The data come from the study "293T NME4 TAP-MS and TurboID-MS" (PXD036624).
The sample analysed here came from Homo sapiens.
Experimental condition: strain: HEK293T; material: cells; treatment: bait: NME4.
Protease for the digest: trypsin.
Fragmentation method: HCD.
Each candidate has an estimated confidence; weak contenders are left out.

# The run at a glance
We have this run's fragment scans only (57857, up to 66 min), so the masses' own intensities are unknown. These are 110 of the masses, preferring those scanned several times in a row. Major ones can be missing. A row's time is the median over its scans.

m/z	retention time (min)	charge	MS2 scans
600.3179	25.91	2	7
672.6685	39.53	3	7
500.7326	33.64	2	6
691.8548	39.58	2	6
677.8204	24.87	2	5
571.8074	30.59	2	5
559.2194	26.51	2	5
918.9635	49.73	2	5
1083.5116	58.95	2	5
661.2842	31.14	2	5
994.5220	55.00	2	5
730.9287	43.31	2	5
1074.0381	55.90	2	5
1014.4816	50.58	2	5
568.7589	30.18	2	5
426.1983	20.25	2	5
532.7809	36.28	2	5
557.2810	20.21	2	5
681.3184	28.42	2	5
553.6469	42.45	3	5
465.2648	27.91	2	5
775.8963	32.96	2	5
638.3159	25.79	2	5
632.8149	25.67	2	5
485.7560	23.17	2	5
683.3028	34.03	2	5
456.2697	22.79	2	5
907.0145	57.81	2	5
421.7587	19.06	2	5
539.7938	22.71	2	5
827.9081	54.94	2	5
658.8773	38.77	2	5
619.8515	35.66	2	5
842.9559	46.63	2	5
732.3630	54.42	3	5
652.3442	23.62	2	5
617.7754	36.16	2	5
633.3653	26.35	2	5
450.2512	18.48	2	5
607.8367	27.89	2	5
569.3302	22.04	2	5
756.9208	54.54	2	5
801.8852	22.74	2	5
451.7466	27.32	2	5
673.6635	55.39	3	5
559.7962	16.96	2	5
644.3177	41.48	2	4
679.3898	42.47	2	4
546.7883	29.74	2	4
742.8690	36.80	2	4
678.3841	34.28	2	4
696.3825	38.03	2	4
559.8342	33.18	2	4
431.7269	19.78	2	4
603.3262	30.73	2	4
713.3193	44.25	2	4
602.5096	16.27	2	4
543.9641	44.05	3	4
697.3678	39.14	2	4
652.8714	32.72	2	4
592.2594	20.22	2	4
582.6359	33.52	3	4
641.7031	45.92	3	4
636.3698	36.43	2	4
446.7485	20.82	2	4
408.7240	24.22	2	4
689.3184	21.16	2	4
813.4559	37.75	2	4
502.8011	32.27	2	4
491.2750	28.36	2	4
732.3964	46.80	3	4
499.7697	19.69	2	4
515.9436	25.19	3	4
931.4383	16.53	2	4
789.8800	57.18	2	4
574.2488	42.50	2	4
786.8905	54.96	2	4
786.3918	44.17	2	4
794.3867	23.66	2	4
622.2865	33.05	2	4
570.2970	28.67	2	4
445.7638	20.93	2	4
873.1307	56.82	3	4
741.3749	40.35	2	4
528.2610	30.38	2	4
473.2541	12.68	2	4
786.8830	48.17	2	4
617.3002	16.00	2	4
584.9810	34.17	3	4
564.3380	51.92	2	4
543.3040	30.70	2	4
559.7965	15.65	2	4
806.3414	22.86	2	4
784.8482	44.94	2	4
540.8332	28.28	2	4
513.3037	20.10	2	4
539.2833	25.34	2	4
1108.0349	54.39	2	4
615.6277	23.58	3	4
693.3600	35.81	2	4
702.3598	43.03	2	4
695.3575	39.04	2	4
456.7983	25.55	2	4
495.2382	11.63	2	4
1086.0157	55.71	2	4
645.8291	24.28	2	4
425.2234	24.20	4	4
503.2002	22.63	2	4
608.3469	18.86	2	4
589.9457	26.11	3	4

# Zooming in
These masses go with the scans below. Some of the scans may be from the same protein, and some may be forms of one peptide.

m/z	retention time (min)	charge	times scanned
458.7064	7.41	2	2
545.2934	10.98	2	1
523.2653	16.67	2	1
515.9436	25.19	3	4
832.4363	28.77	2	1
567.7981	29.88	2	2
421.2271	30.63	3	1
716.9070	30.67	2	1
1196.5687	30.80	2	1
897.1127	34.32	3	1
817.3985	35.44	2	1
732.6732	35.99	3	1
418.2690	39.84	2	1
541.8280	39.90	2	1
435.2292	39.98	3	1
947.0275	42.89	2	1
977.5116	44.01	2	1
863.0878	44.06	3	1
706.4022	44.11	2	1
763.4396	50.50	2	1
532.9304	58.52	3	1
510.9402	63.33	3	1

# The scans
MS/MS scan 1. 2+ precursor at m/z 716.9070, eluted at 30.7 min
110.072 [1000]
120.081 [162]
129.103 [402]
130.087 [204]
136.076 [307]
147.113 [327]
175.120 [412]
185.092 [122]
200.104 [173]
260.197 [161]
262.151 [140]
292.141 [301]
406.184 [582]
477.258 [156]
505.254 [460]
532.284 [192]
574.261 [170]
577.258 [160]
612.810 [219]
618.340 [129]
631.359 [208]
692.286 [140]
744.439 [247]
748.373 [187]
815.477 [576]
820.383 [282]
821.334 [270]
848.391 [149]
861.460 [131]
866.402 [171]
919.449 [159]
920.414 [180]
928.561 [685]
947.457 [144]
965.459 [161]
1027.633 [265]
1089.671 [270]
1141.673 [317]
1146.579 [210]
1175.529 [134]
Suggested sequence: [+26.0157]-AGHNVIALVGGATAR
Assignment confidence: probable, 85%
Next best: something unlisted (unlikely, 15%)
Annotation:
110.07 → imm. H
175.12 → y1+
292.14 → b3+
406.18 → b4+
477.26 → a5+
505.25 → b5+
532.28 → y6+
618.34 → b6+
631.36 → y7+
744.44 → y8+
815.48 → y9+
928.56 → y10+
1027.63 → y11+
1141.67 → y12+

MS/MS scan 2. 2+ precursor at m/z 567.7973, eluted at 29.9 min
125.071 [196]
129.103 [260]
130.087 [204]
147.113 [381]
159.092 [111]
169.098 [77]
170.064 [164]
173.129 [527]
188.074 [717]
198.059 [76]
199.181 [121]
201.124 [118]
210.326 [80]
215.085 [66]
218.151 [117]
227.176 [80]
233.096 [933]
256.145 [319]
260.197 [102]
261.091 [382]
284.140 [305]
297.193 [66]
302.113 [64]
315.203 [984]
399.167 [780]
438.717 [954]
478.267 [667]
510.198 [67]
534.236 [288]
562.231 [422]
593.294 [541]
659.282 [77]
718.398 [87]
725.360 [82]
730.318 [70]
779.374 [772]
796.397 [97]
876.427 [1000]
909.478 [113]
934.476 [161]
Suggested sequence: SLSELETDIK
Assignment confidence: probable, 90%
Next best: none in contention
Annotation:
129.10 → y1-H2O+
130.09 → y1-NH3+
147.11 → y1+
173.13 → a2+
201.12 → b2+
260.20 → y2+
718.40 → y6+
934.48 → y8+
Probably co-isolated: MEPWDYPAK (2+), giving y2+ 218.15, b2+ 261.09, y3+ 315.20, y4+ 478.27, y5+ 593.29, y6+ 779.37, y7+ 876.43

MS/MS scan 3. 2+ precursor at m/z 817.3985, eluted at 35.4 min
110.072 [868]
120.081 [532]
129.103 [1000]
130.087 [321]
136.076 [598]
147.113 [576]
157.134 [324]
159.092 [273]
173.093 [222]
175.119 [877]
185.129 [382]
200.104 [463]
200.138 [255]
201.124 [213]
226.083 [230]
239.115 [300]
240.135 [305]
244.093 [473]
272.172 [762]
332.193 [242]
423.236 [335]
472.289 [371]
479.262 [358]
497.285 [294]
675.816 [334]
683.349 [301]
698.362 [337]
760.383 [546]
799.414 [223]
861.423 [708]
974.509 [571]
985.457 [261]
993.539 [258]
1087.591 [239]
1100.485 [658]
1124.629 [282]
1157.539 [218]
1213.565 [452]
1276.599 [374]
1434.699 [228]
Suggested sequence: AQMDTLLYNSPGARP
Assignment confidence: probable, 90%
Next best: none in contention
Annotation:
136.08 → imm. Y
200.10 → b2+
272.17 → y2+
497.29 → y5+
698.36 → y7+
861.42 → y8+
974.51 → y9+
1087.59 → y10+
1434.70 → y13+

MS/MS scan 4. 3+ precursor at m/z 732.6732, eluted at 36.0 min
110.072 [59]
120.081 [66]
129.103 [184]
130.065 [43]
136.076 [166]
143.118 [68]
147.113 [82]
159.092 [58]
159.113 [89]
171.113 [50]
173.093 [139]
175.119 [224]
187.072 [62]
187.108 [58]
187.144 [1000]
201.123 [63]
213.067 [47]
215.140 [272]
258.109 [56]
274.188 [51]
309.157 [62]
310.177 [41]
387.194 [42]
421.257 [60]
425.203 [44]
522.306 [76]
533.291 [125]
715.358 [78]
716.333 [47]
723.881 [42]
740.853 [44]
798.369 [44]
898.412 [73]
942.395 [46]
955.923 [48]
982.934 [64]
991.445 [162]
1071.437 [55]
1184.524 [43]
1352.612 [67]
Suggested sequence: none found

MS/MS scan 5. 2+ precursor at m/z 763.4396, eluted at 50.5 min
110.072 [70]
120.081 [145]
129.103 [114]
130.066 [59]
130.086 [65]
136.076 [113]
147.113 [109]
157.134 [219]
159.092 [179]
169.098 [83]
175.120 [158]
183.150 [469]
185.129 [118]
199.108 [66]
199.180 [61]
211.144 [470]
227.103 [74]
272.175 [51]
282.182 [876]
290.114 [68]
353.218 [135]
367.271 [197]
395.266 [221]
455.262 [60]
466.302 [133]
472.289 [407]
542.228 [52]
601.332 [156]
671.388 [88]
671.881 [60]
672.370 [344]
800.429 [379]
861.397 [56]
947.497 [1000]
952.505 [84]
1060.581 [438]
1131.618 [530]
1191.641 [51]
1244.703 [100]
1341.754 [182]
Suggested sequence: AIPLAIFQAEPTVR
Assignment confidence: confident, 99%
Next best: none in contention
Annotation:
120.08 → imm. F
157.13 → a2+
175.12 → y1+
183.15 → int(IP-CO)
185.13 → b2+
199.11 → int(PT)
211.14 → int(IP)
227.10 → int(EP)
282.18 → b3+
367.27 → a4+
395.27 → b4+
455.26 → y4-NH3+
466.30 → b5+
472.29 → y4+
601.33 → y5+
671.39 → y12++
672.37 → y6+
800.43 → y7+
947.50 → y8+
1060.58 → y9+
1131.62 → y10+
1244.70 → y11+
1341.75 → y12+

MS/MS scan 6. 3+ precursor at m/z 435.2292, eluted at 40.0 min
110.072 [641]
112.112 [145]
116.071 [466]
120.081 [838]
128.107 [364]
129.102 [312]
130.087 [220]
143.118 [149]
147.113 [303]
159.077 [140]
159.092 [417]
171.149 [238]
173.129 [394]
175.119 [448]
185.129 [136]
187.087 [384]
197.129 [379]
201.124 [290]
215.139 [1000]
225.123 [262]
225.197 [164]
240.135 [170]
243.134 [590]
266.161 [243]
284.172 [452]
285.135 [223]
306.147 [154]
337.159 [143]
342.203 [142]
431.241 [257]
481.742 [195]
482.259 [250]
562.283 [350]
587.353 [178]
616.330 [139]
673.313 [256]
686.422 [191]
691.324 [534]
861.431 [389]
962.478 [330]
Suggested sequence: [+42.0106]-TVVTGIEMFHK
Assignment confidence: probable, 90%
Next best: none in contention
Annotation:
110.07 → imm. H
116.07 → a1+
120.08 → imm. F
129.10 → y1-H2O+
130.09 → y1-NH3+
147.11 → y1+
159.08 → int(TG)
173.13 → int(VT-CO)
201.12 → int(VT)
215.14 → a2+
225.12 → b2-H2O+
243.13 → b2+
266.16 → y2-H2O+
284.17 → y2+
285.14 → int(FH)
337.16 → y5-H2O++
342.20 → b3+
431.24 → y3+
481.74 → y8++
482.26 → b5-H2O+
562.28 → y4+
673.31 → y5-H2O+
691.32 → y5+
861.43 → y7+
962.48 → y8+

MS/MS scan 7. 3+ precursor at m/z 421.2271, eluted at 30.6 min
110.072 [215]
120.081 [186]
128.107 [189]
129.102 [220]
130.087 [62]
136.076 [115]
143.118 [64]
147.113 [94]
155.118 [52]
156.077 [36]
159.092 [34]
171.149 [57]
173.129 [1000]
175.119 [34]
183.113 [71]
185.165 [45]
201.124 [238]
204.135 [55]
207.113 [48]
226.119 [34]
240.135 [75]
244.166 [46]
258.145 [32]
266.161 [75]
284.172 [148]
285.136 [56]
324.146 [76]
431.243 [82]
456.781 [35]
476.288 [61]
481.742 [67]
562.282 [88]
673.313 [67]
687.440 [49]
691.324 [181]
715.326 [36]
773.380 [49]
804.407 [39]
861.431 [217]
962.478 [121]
Against scan 6, this peptide measures about 42.01 Da lighter. Recurring here: scan 6's y1+, y2+, y3+, y4+, y5+, y7+, y8+ and y8++. Shifted by that mass: scan 6's b2+ to 201.12.
Suggested sequence: TVVTGIEMFHK
Assignment confidence: confident, 99%
Next best: none in contention
Annotation:
110.07 → imm. H
120.08 → imm. F
129.10 → y1-H2O+
130.09 → y1-NH3+
147.11 → y1+
173.13 → a2+
183.11 → b2-H2O+
201.12 → b2+
240.14 → int(VTG-H2O)
258.15 → int(VTG)
266.16 → y2-H2O+
284.17 → y2+
285.14 → int(FH)
431.24 → y3+
481.74 → y8++
562.28 → y4+
673.31 → y5-H2O+
691.32 → y5+
804.41 → y6+
861.43 → y7+
962.48 → y8+

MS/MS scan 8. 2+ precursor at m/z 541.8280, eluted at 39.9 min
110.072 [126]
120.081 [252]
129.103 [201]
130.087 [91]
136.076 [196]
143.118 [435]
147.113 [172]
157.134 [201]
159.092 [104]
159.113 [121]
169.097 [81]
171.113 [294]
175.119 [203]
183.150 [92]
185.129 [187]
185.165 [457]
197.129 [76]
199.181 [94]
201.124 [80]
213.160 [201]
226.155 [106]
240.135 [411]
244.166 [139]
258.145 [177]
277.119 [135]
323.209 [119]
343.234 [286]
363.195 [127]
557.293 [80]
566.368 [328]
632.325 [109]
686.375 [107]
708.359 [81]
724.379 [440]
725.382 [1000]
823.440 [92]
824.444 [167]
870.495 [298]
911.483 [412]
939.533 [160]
Suggested sequence: VIAIDIDPVK
Assignment confidence: probable, 85%
Next best: something unlisted (unlikely, 15%)
Annotation:
129.10 → y1-H2O+
130.09 → y1-NH3+
147.11 → y1+
185.17 → a2+
213.16 → b2+
343.23 → y3+
686.38 → y6+
870.50 → y8+

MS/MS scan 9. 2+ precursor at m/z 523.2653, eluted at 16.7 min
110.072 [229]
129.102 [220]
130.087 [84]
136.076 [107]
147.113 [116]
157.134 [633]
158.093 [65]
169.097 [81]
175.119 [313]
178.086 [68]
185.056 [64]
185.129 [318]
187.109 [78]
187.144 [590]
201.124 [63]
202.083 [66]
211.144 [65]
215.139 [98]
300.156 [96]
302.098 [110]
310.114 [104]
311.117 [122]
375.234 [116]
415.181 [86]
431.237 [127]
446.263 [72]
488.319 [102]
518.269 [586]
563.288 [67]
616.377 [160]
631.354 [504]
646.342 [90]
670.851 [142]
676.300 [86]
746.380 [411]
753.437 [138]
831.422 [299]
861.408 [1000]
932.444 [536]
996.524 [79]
Suggested sequence: LADDLSNAAR
Assignment confidence: probable, 90%
Next best: none in contention
Annotation:
157.13 → a2+
158.09 → y1-NH3+
175.12 → y1+
185.13 → b2+
201.12 → int(LS)
202.08 → int(SN)
300.16 → b3+
302.10 → int(ADD)
415.18 → b4+
431.24 → y4+
518.27 → y5+
631.35 → y6+
746.38 → y7+
861.41 → y8+
932.44 → y9+
Probably co-isolated: VDNDENEHQLSLR (3+), giving y3+ 375.23, y4+ 488.32, y5+ 616.38, y6+ 753.44, y8+ 996.52

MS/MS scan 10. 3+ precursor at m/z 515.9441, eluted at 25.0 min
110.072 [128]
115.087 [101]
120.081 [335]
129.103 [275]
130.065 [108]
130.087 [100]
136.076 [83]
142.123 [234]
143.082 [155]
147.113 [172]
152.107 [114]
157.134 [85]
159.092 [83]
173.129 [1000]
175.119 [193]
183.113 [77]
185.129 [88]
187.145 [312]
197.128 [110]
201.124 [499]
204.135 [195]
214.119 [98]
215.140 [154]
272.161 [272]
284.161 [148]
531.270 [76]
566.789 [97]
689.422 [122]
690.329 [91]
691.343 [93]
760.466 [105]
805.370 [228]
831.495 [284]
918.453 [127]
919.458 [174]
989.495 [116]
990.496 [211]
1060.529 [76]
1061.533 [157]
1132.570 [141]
Suggested sequence: LTSLAAALDENKDGK
Assignment confidence: confident, 99%
Next best: none in contention
Annotation:
129.10 → y1-H2O+
130.09 → y1-NH3+
147.11 → y1+
187.15 → a2+
197.13 → b2-H2O+
204.14 → y2+
214.12 → int(AAA)
215.14 → b2+
272.16 → int(SLA)
284.16 → b3-H2O+
805.37 → y7+
918.45 → y8+
989.50 → y9+
1060.53 → y10+

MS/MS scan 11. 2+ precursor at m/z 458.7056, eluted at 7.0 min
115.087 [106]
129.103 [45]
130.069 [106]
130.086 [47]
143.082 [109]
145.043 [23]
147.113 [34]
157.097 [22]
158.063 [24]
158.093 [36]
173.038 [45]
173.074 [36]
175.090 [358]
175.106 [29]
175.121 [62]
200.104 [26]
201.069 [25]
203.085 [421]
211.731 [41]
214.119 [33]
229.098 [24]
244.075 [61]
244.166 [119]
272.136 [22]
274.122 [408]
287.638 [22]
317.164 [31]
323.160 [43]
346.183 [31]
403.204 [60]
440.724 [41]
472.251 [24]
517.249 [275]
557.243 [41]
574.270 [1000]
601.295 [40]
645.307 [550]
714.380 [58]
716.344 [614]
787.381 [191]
Suggested sequence: GGGGGGGGGGGGGR
Assignment confidence: probable, 90%
Next best: none in contention
Annotation:
158.09 → y1-NH3+
175.12 → y1+
272.14 → y3-NH3+
287.64 → y8++
346.18 → y4+
403.20 → y5+
517.25 → y7+
557.24 → y8-NH3+
574.27 → y8+

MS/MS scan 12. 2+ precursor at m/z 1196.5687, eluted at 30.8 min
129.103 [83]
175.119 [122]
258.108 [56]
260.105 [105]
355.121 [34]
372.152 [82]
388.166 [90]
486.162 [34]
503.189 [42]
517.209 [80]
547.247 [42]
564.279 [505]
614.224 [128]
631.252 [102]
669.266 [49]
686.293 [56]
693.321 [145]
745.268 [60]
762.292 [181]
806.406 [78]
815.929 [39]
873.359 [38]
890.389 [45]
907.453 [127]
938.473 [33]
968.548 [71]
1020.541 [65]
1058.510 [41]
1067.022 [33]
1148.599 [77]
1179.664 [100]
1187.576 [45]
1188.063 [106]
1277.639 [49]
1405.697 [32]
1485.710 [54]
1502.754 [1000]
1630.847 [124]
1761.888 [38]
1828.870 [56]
Suggested sequence: MQQENMKPQEQLTLEPYER
Assignment confidence: confident, 99%
Next best: none in contention
Annotation:
175.12 → y1+
258.11 → int(QE)
260.11 → b2+
372.15 → int(QEN)
388.17 → b3+
503.19 → int(QENM)
517.21 → b4+
547.25 → y4-NH3+
564.28 → y4+
614.22 → b5-NH3+
631.25 → b5+
693.32 → y5+
745.27 → b6-NH3+
762.29 → b6+
806.41 → y6+
815.93 → y13++
873.36 → b7-NH3+
890.39 → b7+
907.45 → y7+
938.47 → y15++
1020.54 → y8+
1058.51 → y17-NH3++
1067.02 → y17++
1148.60 → y9+
1188.06 → precursor-NH3++
1277.64 → y10+
1405.70 → y11+
1502.75 → y12+
1630.85 → y13+
1761.89 → y14+
1828.87 → b15+

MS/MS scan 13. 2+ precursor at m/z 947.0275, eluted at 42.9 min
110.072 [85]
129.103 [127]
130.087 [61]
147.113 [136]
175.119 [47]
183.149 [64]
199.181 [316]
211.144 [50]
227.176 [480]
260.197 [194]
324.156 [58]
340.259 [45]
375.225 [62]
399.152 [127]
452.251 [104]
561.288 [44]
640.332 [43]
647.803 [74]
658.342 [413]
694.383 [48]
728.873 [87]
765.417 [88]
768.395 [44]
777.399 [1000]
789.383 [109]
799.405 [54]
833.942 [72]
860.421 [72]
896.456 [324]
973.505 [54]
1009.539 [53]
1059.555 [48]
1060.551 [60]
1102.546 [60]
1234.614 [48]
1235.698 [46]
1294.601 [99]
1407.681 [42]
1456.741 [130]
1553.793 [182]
Suggested sequence: IILPPEKELAMPGEDLK
Assignment confidence: confident, 99%
Next best: none in contention
Annotation:
129.10 → y1-H2O+
130.09 → y1-NH3+
147.11 → y1+
183.15 → int(LP-CO)
199.18 → a2+
211.14 → int(LP)
227.18 → b2+
260.20 → y2+
324.16 → int(PPE)
340.26 → b3+
375.23 → y3+
399.15 → int(PGED)
452.25 → int(PPEK)
561.29 → y5+
640.33 → y6-H2O+
658.34 → y6+
694.38 → int(PPEKEL)
728.87 → y13++
768.40 → y14-H2O++
777.40 → y14++
789.38 → y7+
833.94 → y15++
860.42 → y8+
973.51 → y9+
1102.55 → y10+
1235.70 → b11+
1456.74 → y13+
1553.79 → y14+

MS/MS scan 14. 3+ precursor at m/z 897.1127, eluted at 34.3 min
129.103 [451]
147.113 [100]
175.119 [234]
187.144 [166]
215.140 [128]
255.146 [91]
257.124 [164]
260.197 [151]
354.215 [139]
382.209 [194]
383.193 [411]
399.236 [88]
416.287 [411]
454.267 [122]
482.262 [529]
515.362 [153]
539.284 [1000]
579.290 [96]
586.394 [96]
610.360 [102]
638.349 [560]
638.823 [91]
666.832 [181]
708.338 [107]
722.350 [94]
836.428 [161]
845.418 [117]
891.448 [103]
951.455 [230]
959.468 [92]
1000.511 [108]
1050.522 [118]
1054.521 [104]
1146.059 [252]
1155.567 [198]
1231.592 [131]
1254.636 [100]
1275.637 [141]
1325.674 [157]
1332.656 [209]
Suggested sequence: KVGNPFELDTQQGPQVDKEQFER
Assignment confidence: confident, 99%
Next best: none in contention
Annotation:
175.12 → y1+
382.21 → b4-NH3+
399.24 → b4+
579.29 → y4+
666.83 → y11++
708.34 → y5+
722.35 → y12-NH3++
836.43 → y6+
845.42 → y14++
951.46 → y7+
959.47 → y16++
1000.51 → b9+
1050.52 → y8+
1146.06 → y19++
1231.59 → y21++
1275.64 → y10+
1332.66 → y11+

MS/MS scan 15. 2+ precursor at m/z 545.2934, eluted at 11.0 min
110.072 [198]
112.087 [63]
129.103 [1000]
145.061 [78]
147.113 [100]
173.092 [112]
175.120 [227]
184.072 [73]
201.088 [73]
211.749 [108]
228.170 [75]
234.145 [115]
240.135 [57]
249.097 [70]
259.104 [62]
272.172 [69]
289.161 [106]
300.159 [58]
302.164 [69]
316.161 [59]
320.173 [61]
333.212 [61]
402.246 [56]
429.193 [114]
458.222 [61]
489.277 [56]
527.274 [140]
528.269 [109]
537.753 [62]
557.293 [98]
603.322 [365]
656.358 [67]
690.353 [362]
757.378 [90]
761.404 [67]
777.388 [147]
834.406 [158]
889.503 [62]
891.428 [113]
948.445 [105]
Suggested sequence: AEKEVAEVKS
Assignment confidence: probable, 90%
Next best: none in contention
Annotation:
173.09 → a2+
201.09 → b2+
234.15 → y2+
333.21 → y3+
458.22 → b4+
557.29 → b5+
757.38 → b7+
761.40 → y7+
889.50 → y8+

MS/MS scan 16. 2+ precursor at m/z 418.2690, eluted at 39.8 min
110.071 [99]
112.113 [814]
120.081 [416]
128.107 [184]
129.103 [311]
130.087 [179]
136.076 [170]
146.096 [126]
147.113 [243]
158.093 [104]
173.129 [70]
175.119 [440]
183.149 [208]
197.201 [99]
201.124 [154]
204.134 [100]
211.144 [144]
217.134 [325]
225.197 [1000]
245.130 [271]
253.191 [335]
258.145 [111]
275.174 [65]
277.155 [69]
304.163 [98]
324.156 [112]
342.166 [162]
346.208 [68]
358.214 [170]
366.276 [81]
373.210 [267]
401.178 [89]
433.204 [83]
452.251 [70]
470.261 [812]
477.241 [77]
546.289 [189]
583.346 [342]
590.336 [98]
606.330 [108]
Suggested sequence: [+26.0157]-IILPPEK
Assignment confidence: probable, 85%
Next best: something unlisted (unlikely, 15%)
Annotation:
112.11 → a1+
129.10 → y1-H2O+
130.09 → y1-NH3+
147.11 → y1+
183.15 → int(LP-CO)
211.14 → int(LP)
225.20 → a2+
253.19 → b2+
258.15 → y2-H2O+
324.16 → int(PPE)
366.28 → b3+
373.21 → y3+
452.25 → y4-H2O+
470.26 → y4+
583.35 → y5+

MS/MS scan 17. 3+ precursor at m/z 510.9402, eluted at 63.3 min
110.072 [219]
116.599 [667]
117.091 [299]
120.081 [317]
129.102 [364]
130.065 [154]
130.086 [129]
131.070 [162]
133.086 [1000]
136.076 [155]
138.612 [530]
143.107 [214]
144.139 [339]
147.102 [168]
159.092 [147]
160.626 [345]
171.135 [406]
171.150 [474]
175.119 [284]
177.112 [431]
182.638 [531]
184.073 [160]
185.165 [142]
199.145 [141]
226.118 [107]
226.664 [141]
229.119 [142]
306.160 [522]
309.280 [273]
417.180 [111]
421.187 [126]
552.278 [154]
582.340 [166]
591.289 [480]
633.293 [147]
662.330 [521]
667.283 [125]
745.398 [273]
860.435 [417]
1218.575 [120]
Suggested sequence: VVLDDKDYFLFR selected as M+1
Assignment confidence: probable, 90%
Next best: none in contention
Annotation:
120.08 → imm. F
136.08 → imm. Y
171.15 → a2+
175.12 → y1+
199.15 → b2+
552.28 → y8++
582.34 → y4+
745.40 → y5+
860.44 → y6+
1218.58 → y9+

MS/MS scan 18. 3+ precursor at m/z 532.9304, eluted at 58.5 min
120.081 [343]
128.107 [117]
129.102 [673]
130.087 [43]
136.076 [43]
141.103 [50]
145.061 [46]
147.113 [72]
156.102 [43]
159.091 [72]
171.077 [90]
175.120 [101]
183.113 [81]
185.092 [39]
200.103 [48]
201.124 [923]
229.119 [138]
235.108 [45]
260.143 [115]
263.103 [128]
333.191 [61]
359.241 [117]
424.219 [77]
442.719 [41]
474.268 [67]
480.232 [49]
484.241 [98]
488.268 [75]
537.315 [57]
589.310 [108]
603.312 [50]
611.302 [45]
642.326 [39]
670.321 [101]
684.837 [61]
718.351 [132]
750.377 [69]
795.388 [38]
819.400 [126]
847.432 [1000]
Suggested sequence: DLFDMKPFEDALR
Assignment confidence: confident, 99%
Next best: none in contention
Annotation:
120.08 → imm. F
175.12 → y1+
201.12 → a2+
229.12 → b2+
235.11 → int(FD-CO)
260.14 → int(MK)
263.10 → int(FD)
359.24 → y3+
424.22 → y7++
474.27 → y4+
488.27 → y8++
603.31 → y5+
611.30 → y10++
684.84 → y11++
750.38 → y6+
847.43 → y7+

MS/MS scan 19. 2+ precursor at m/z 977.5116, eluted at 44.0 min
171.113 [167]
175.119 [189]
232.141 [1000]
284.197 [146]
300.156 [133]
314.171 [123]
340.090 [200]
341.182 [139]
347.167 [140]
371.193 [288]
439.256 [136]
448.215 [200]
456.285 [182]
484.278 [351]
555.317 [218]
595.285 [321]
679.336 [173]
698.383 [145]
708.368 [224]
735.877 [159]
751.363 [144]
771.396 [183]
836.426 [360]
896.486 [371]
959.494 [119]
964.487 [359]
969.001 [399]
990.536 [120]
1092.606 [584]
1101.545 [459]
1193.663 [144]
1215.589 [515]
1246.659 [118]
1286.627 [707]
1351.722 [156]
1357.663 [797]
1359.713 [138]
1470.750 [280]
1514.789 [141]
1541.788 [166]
Suggested sequence: LGLEALAANHQQLFTDGR
Assignment confidence: confident, 99%
Next best: none in contention
Annotation:
171.11 → b2+
175.12 → y1+
232.14 → y2+
284.20 → b3+
300.16 → int(GLE)
314.17 → int(LEA)
347.17 → y3+
371.19 → int(GLEA)
448.22 → y4+
456.29 → a5+
484.28 → b5+
595.29 → y5+
679.34 → y12++
708.37 → y6+
735.88 → y13++
771.40 → y14++
836.43 → y7+
964.49 → y8+
969.00 → precursor-NH3++
990.54 → b10+
1101.55 → y9+
1215.59 → y10+
1246.66 → b12+
1286.63 → y11+
1357.66 → y12+
1470.75 → y13+
1541.79 → y14+

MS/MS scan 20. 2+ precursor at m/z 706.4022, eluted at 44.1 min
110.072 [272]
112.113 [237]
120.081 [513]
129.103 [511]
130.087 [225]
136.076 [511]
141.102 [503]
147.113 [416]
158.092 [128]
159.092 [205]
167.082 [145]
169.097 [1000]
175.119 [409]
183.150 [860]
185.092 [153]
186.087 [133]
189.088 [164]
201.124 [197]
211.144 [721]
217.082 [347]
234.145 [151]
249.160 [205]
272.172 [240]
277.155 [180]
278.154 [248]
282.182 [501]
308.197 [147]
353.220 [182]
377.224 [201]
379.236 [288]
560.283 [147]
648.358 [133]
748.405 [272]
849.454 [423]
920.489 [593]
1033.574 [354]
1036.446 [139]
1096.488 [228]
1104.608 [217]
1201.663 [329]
Suggested sequence: LPPALLTTVGMNGK
Assignment confidence: probable, 90%
Next best: none in contention
Annotation:
129.10 → y1-H2O+
130.09 → y1-NH3+
147.11 → y1+
183.15 → a2+
211.14 → b2+
282.18 → int(PAL)
308.20 → b3+
379.24 → b4+
920.49 → y9+
1033.57 → y10+
1104.61 → y11+
1201.66 → y12+

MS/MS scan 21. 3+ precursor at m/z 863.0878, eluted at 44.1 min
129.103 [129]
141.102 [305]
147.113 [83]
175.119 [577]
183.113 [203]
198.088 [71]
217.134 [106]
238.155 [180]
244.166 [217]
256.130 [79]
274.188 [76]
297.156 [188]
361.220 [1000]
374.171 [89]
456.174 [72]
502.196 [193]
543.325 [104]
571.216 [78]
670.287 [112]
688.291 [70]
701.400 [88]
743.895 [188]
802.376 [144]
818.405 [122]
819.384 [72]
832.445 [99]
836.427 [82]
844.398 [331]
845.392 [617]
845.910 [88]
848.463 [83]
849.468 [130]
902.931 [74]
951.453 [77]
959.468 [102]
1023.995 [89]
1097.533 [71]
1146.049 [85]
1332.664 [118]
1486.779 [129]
Suggested sequence: [+26.0157]-VGNPFELDTQQGPQVDKEQFER
Assignment confidence: unlikely, 35%
Next best: something unlisted (likely, 65%)
Annotation:
175.12 → y1+
183.11 → b2+
297.16 → b3+
374.17 → int(PFE)
818.41 → y6-H2O+
836.43 → y6+
902.93 → y15++
951.45 → y7+
959.47 → y16++
1024.00 → y17++
1097.53 → y18++
1146.05 → y19++
1332.66 → y11+

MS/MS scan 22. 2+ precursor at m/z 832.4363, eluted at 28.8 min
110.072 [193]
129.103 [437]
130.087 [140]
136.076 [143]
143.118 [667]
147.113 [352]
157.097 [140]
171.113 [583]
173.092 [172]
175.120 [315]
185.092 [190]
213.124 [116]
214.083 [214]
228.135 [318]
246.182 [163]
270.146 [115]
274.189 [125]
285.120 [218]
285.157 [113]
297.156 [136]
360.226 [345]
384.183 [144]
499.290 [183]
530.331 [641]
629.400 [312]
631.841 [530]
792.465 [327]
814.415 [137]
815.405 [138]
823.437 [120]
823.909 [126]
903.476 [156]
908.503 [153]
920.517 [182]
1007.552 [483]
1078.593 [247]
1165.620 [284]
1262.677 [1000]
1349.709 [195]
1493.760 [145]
Suggested sequence: unidentified

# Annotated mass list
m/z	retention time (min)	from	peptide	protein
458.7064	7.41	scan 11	GGGGGGGGGGGGGR	FBL (or a close relative)
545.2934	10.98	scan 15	AEKEVAEVKS	LETM1
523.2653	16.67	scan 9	LADDLSNAAR	MRS2
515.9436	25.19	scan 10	LTSLAAALDENKDGK	LETM1
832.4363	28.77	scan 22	unknown	-
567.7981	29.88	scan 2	SLSELETDIK	MRS2
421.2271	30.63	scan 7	TVVTGIEMFHK	TUFM
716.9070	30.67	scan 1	[+26.0157]-AGHNVIALVGGATAR	YARS2
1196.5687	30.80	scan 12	MQQENMKPQEQLTLEPYER	FBL
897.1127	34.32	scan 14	KVGNPFELDTQQGPQVDKEQFER	ALDH1B1
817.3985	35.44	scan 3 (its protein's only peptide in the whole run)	AQMDTLLYNSPGARP	SPATA2L (rests on one peptide)
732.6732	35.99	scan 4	unknown	-
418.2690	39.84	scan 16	[+26.0157]-IILPPEK	TUFM
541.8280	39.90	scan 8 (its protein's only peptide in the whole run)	VIAIDIDPVK	TGS1 (rests on one peptide)
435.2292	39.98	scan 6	[+42.0106]-TVVTGIEMFHK	TUFM
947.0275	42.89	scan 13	IILPPEKELAMPGEDLK	TUFM
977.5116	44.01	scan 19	LGLEALAANHQQLFTDGR	YARS2
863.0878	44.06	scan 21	[+26.0157]-VGNPFELDTQQGPQVDKEQFER (only a guess)	ALDH1B1, if the peptide is right
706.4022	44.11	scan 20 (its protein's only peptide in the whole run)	LPPALLTTVGMNGK	VCAN (rests on one peptide)
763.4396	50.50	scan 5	AIPLAIFQAEPTVR	POLE
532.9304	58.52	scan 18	DLFDMKPFEDALR	SHC1
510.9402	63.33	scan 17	VVLDDKDYFLFR selected as M+1	HSPE1

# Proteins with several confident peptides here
- Scans 1 and 19: 2 peptides of Tyrosine--tRNA ligase, mitochondrial (YARS2, Q9Y2Z4). These scans cover residues 104-118 and 146-163 of its 477 residues.
- Scans 2 and 9: 2 peptides of Magnesium transporter MRS2 homolog, mitochondrial (MRS2, Q9HD23). These scans cover residues 240-249 and 302-311 of its 443 residues.
- Scans 6, 7, 13 and 16: 3 peptides of Elongation factor Tu, mitochondrial (TUFM, P49411). These scans cover residues 304-314 and 392-408 of its 455 residues.
- Scans 10 and 15: 2 peptides of Mitochondrial proton/calcium exchanger protein (LETM1, O95202). These scans cover residues 668-682 and 730-739 of its 739 residues.
- Scans 11 and 12: 2 peptides of rRNA 2'-O-methyltransferase fibrillarin (FBL, P22087). These scans cover residues 46-59 and 286-304 of its 321 residues. 1 of the peptides could also come from a close relative.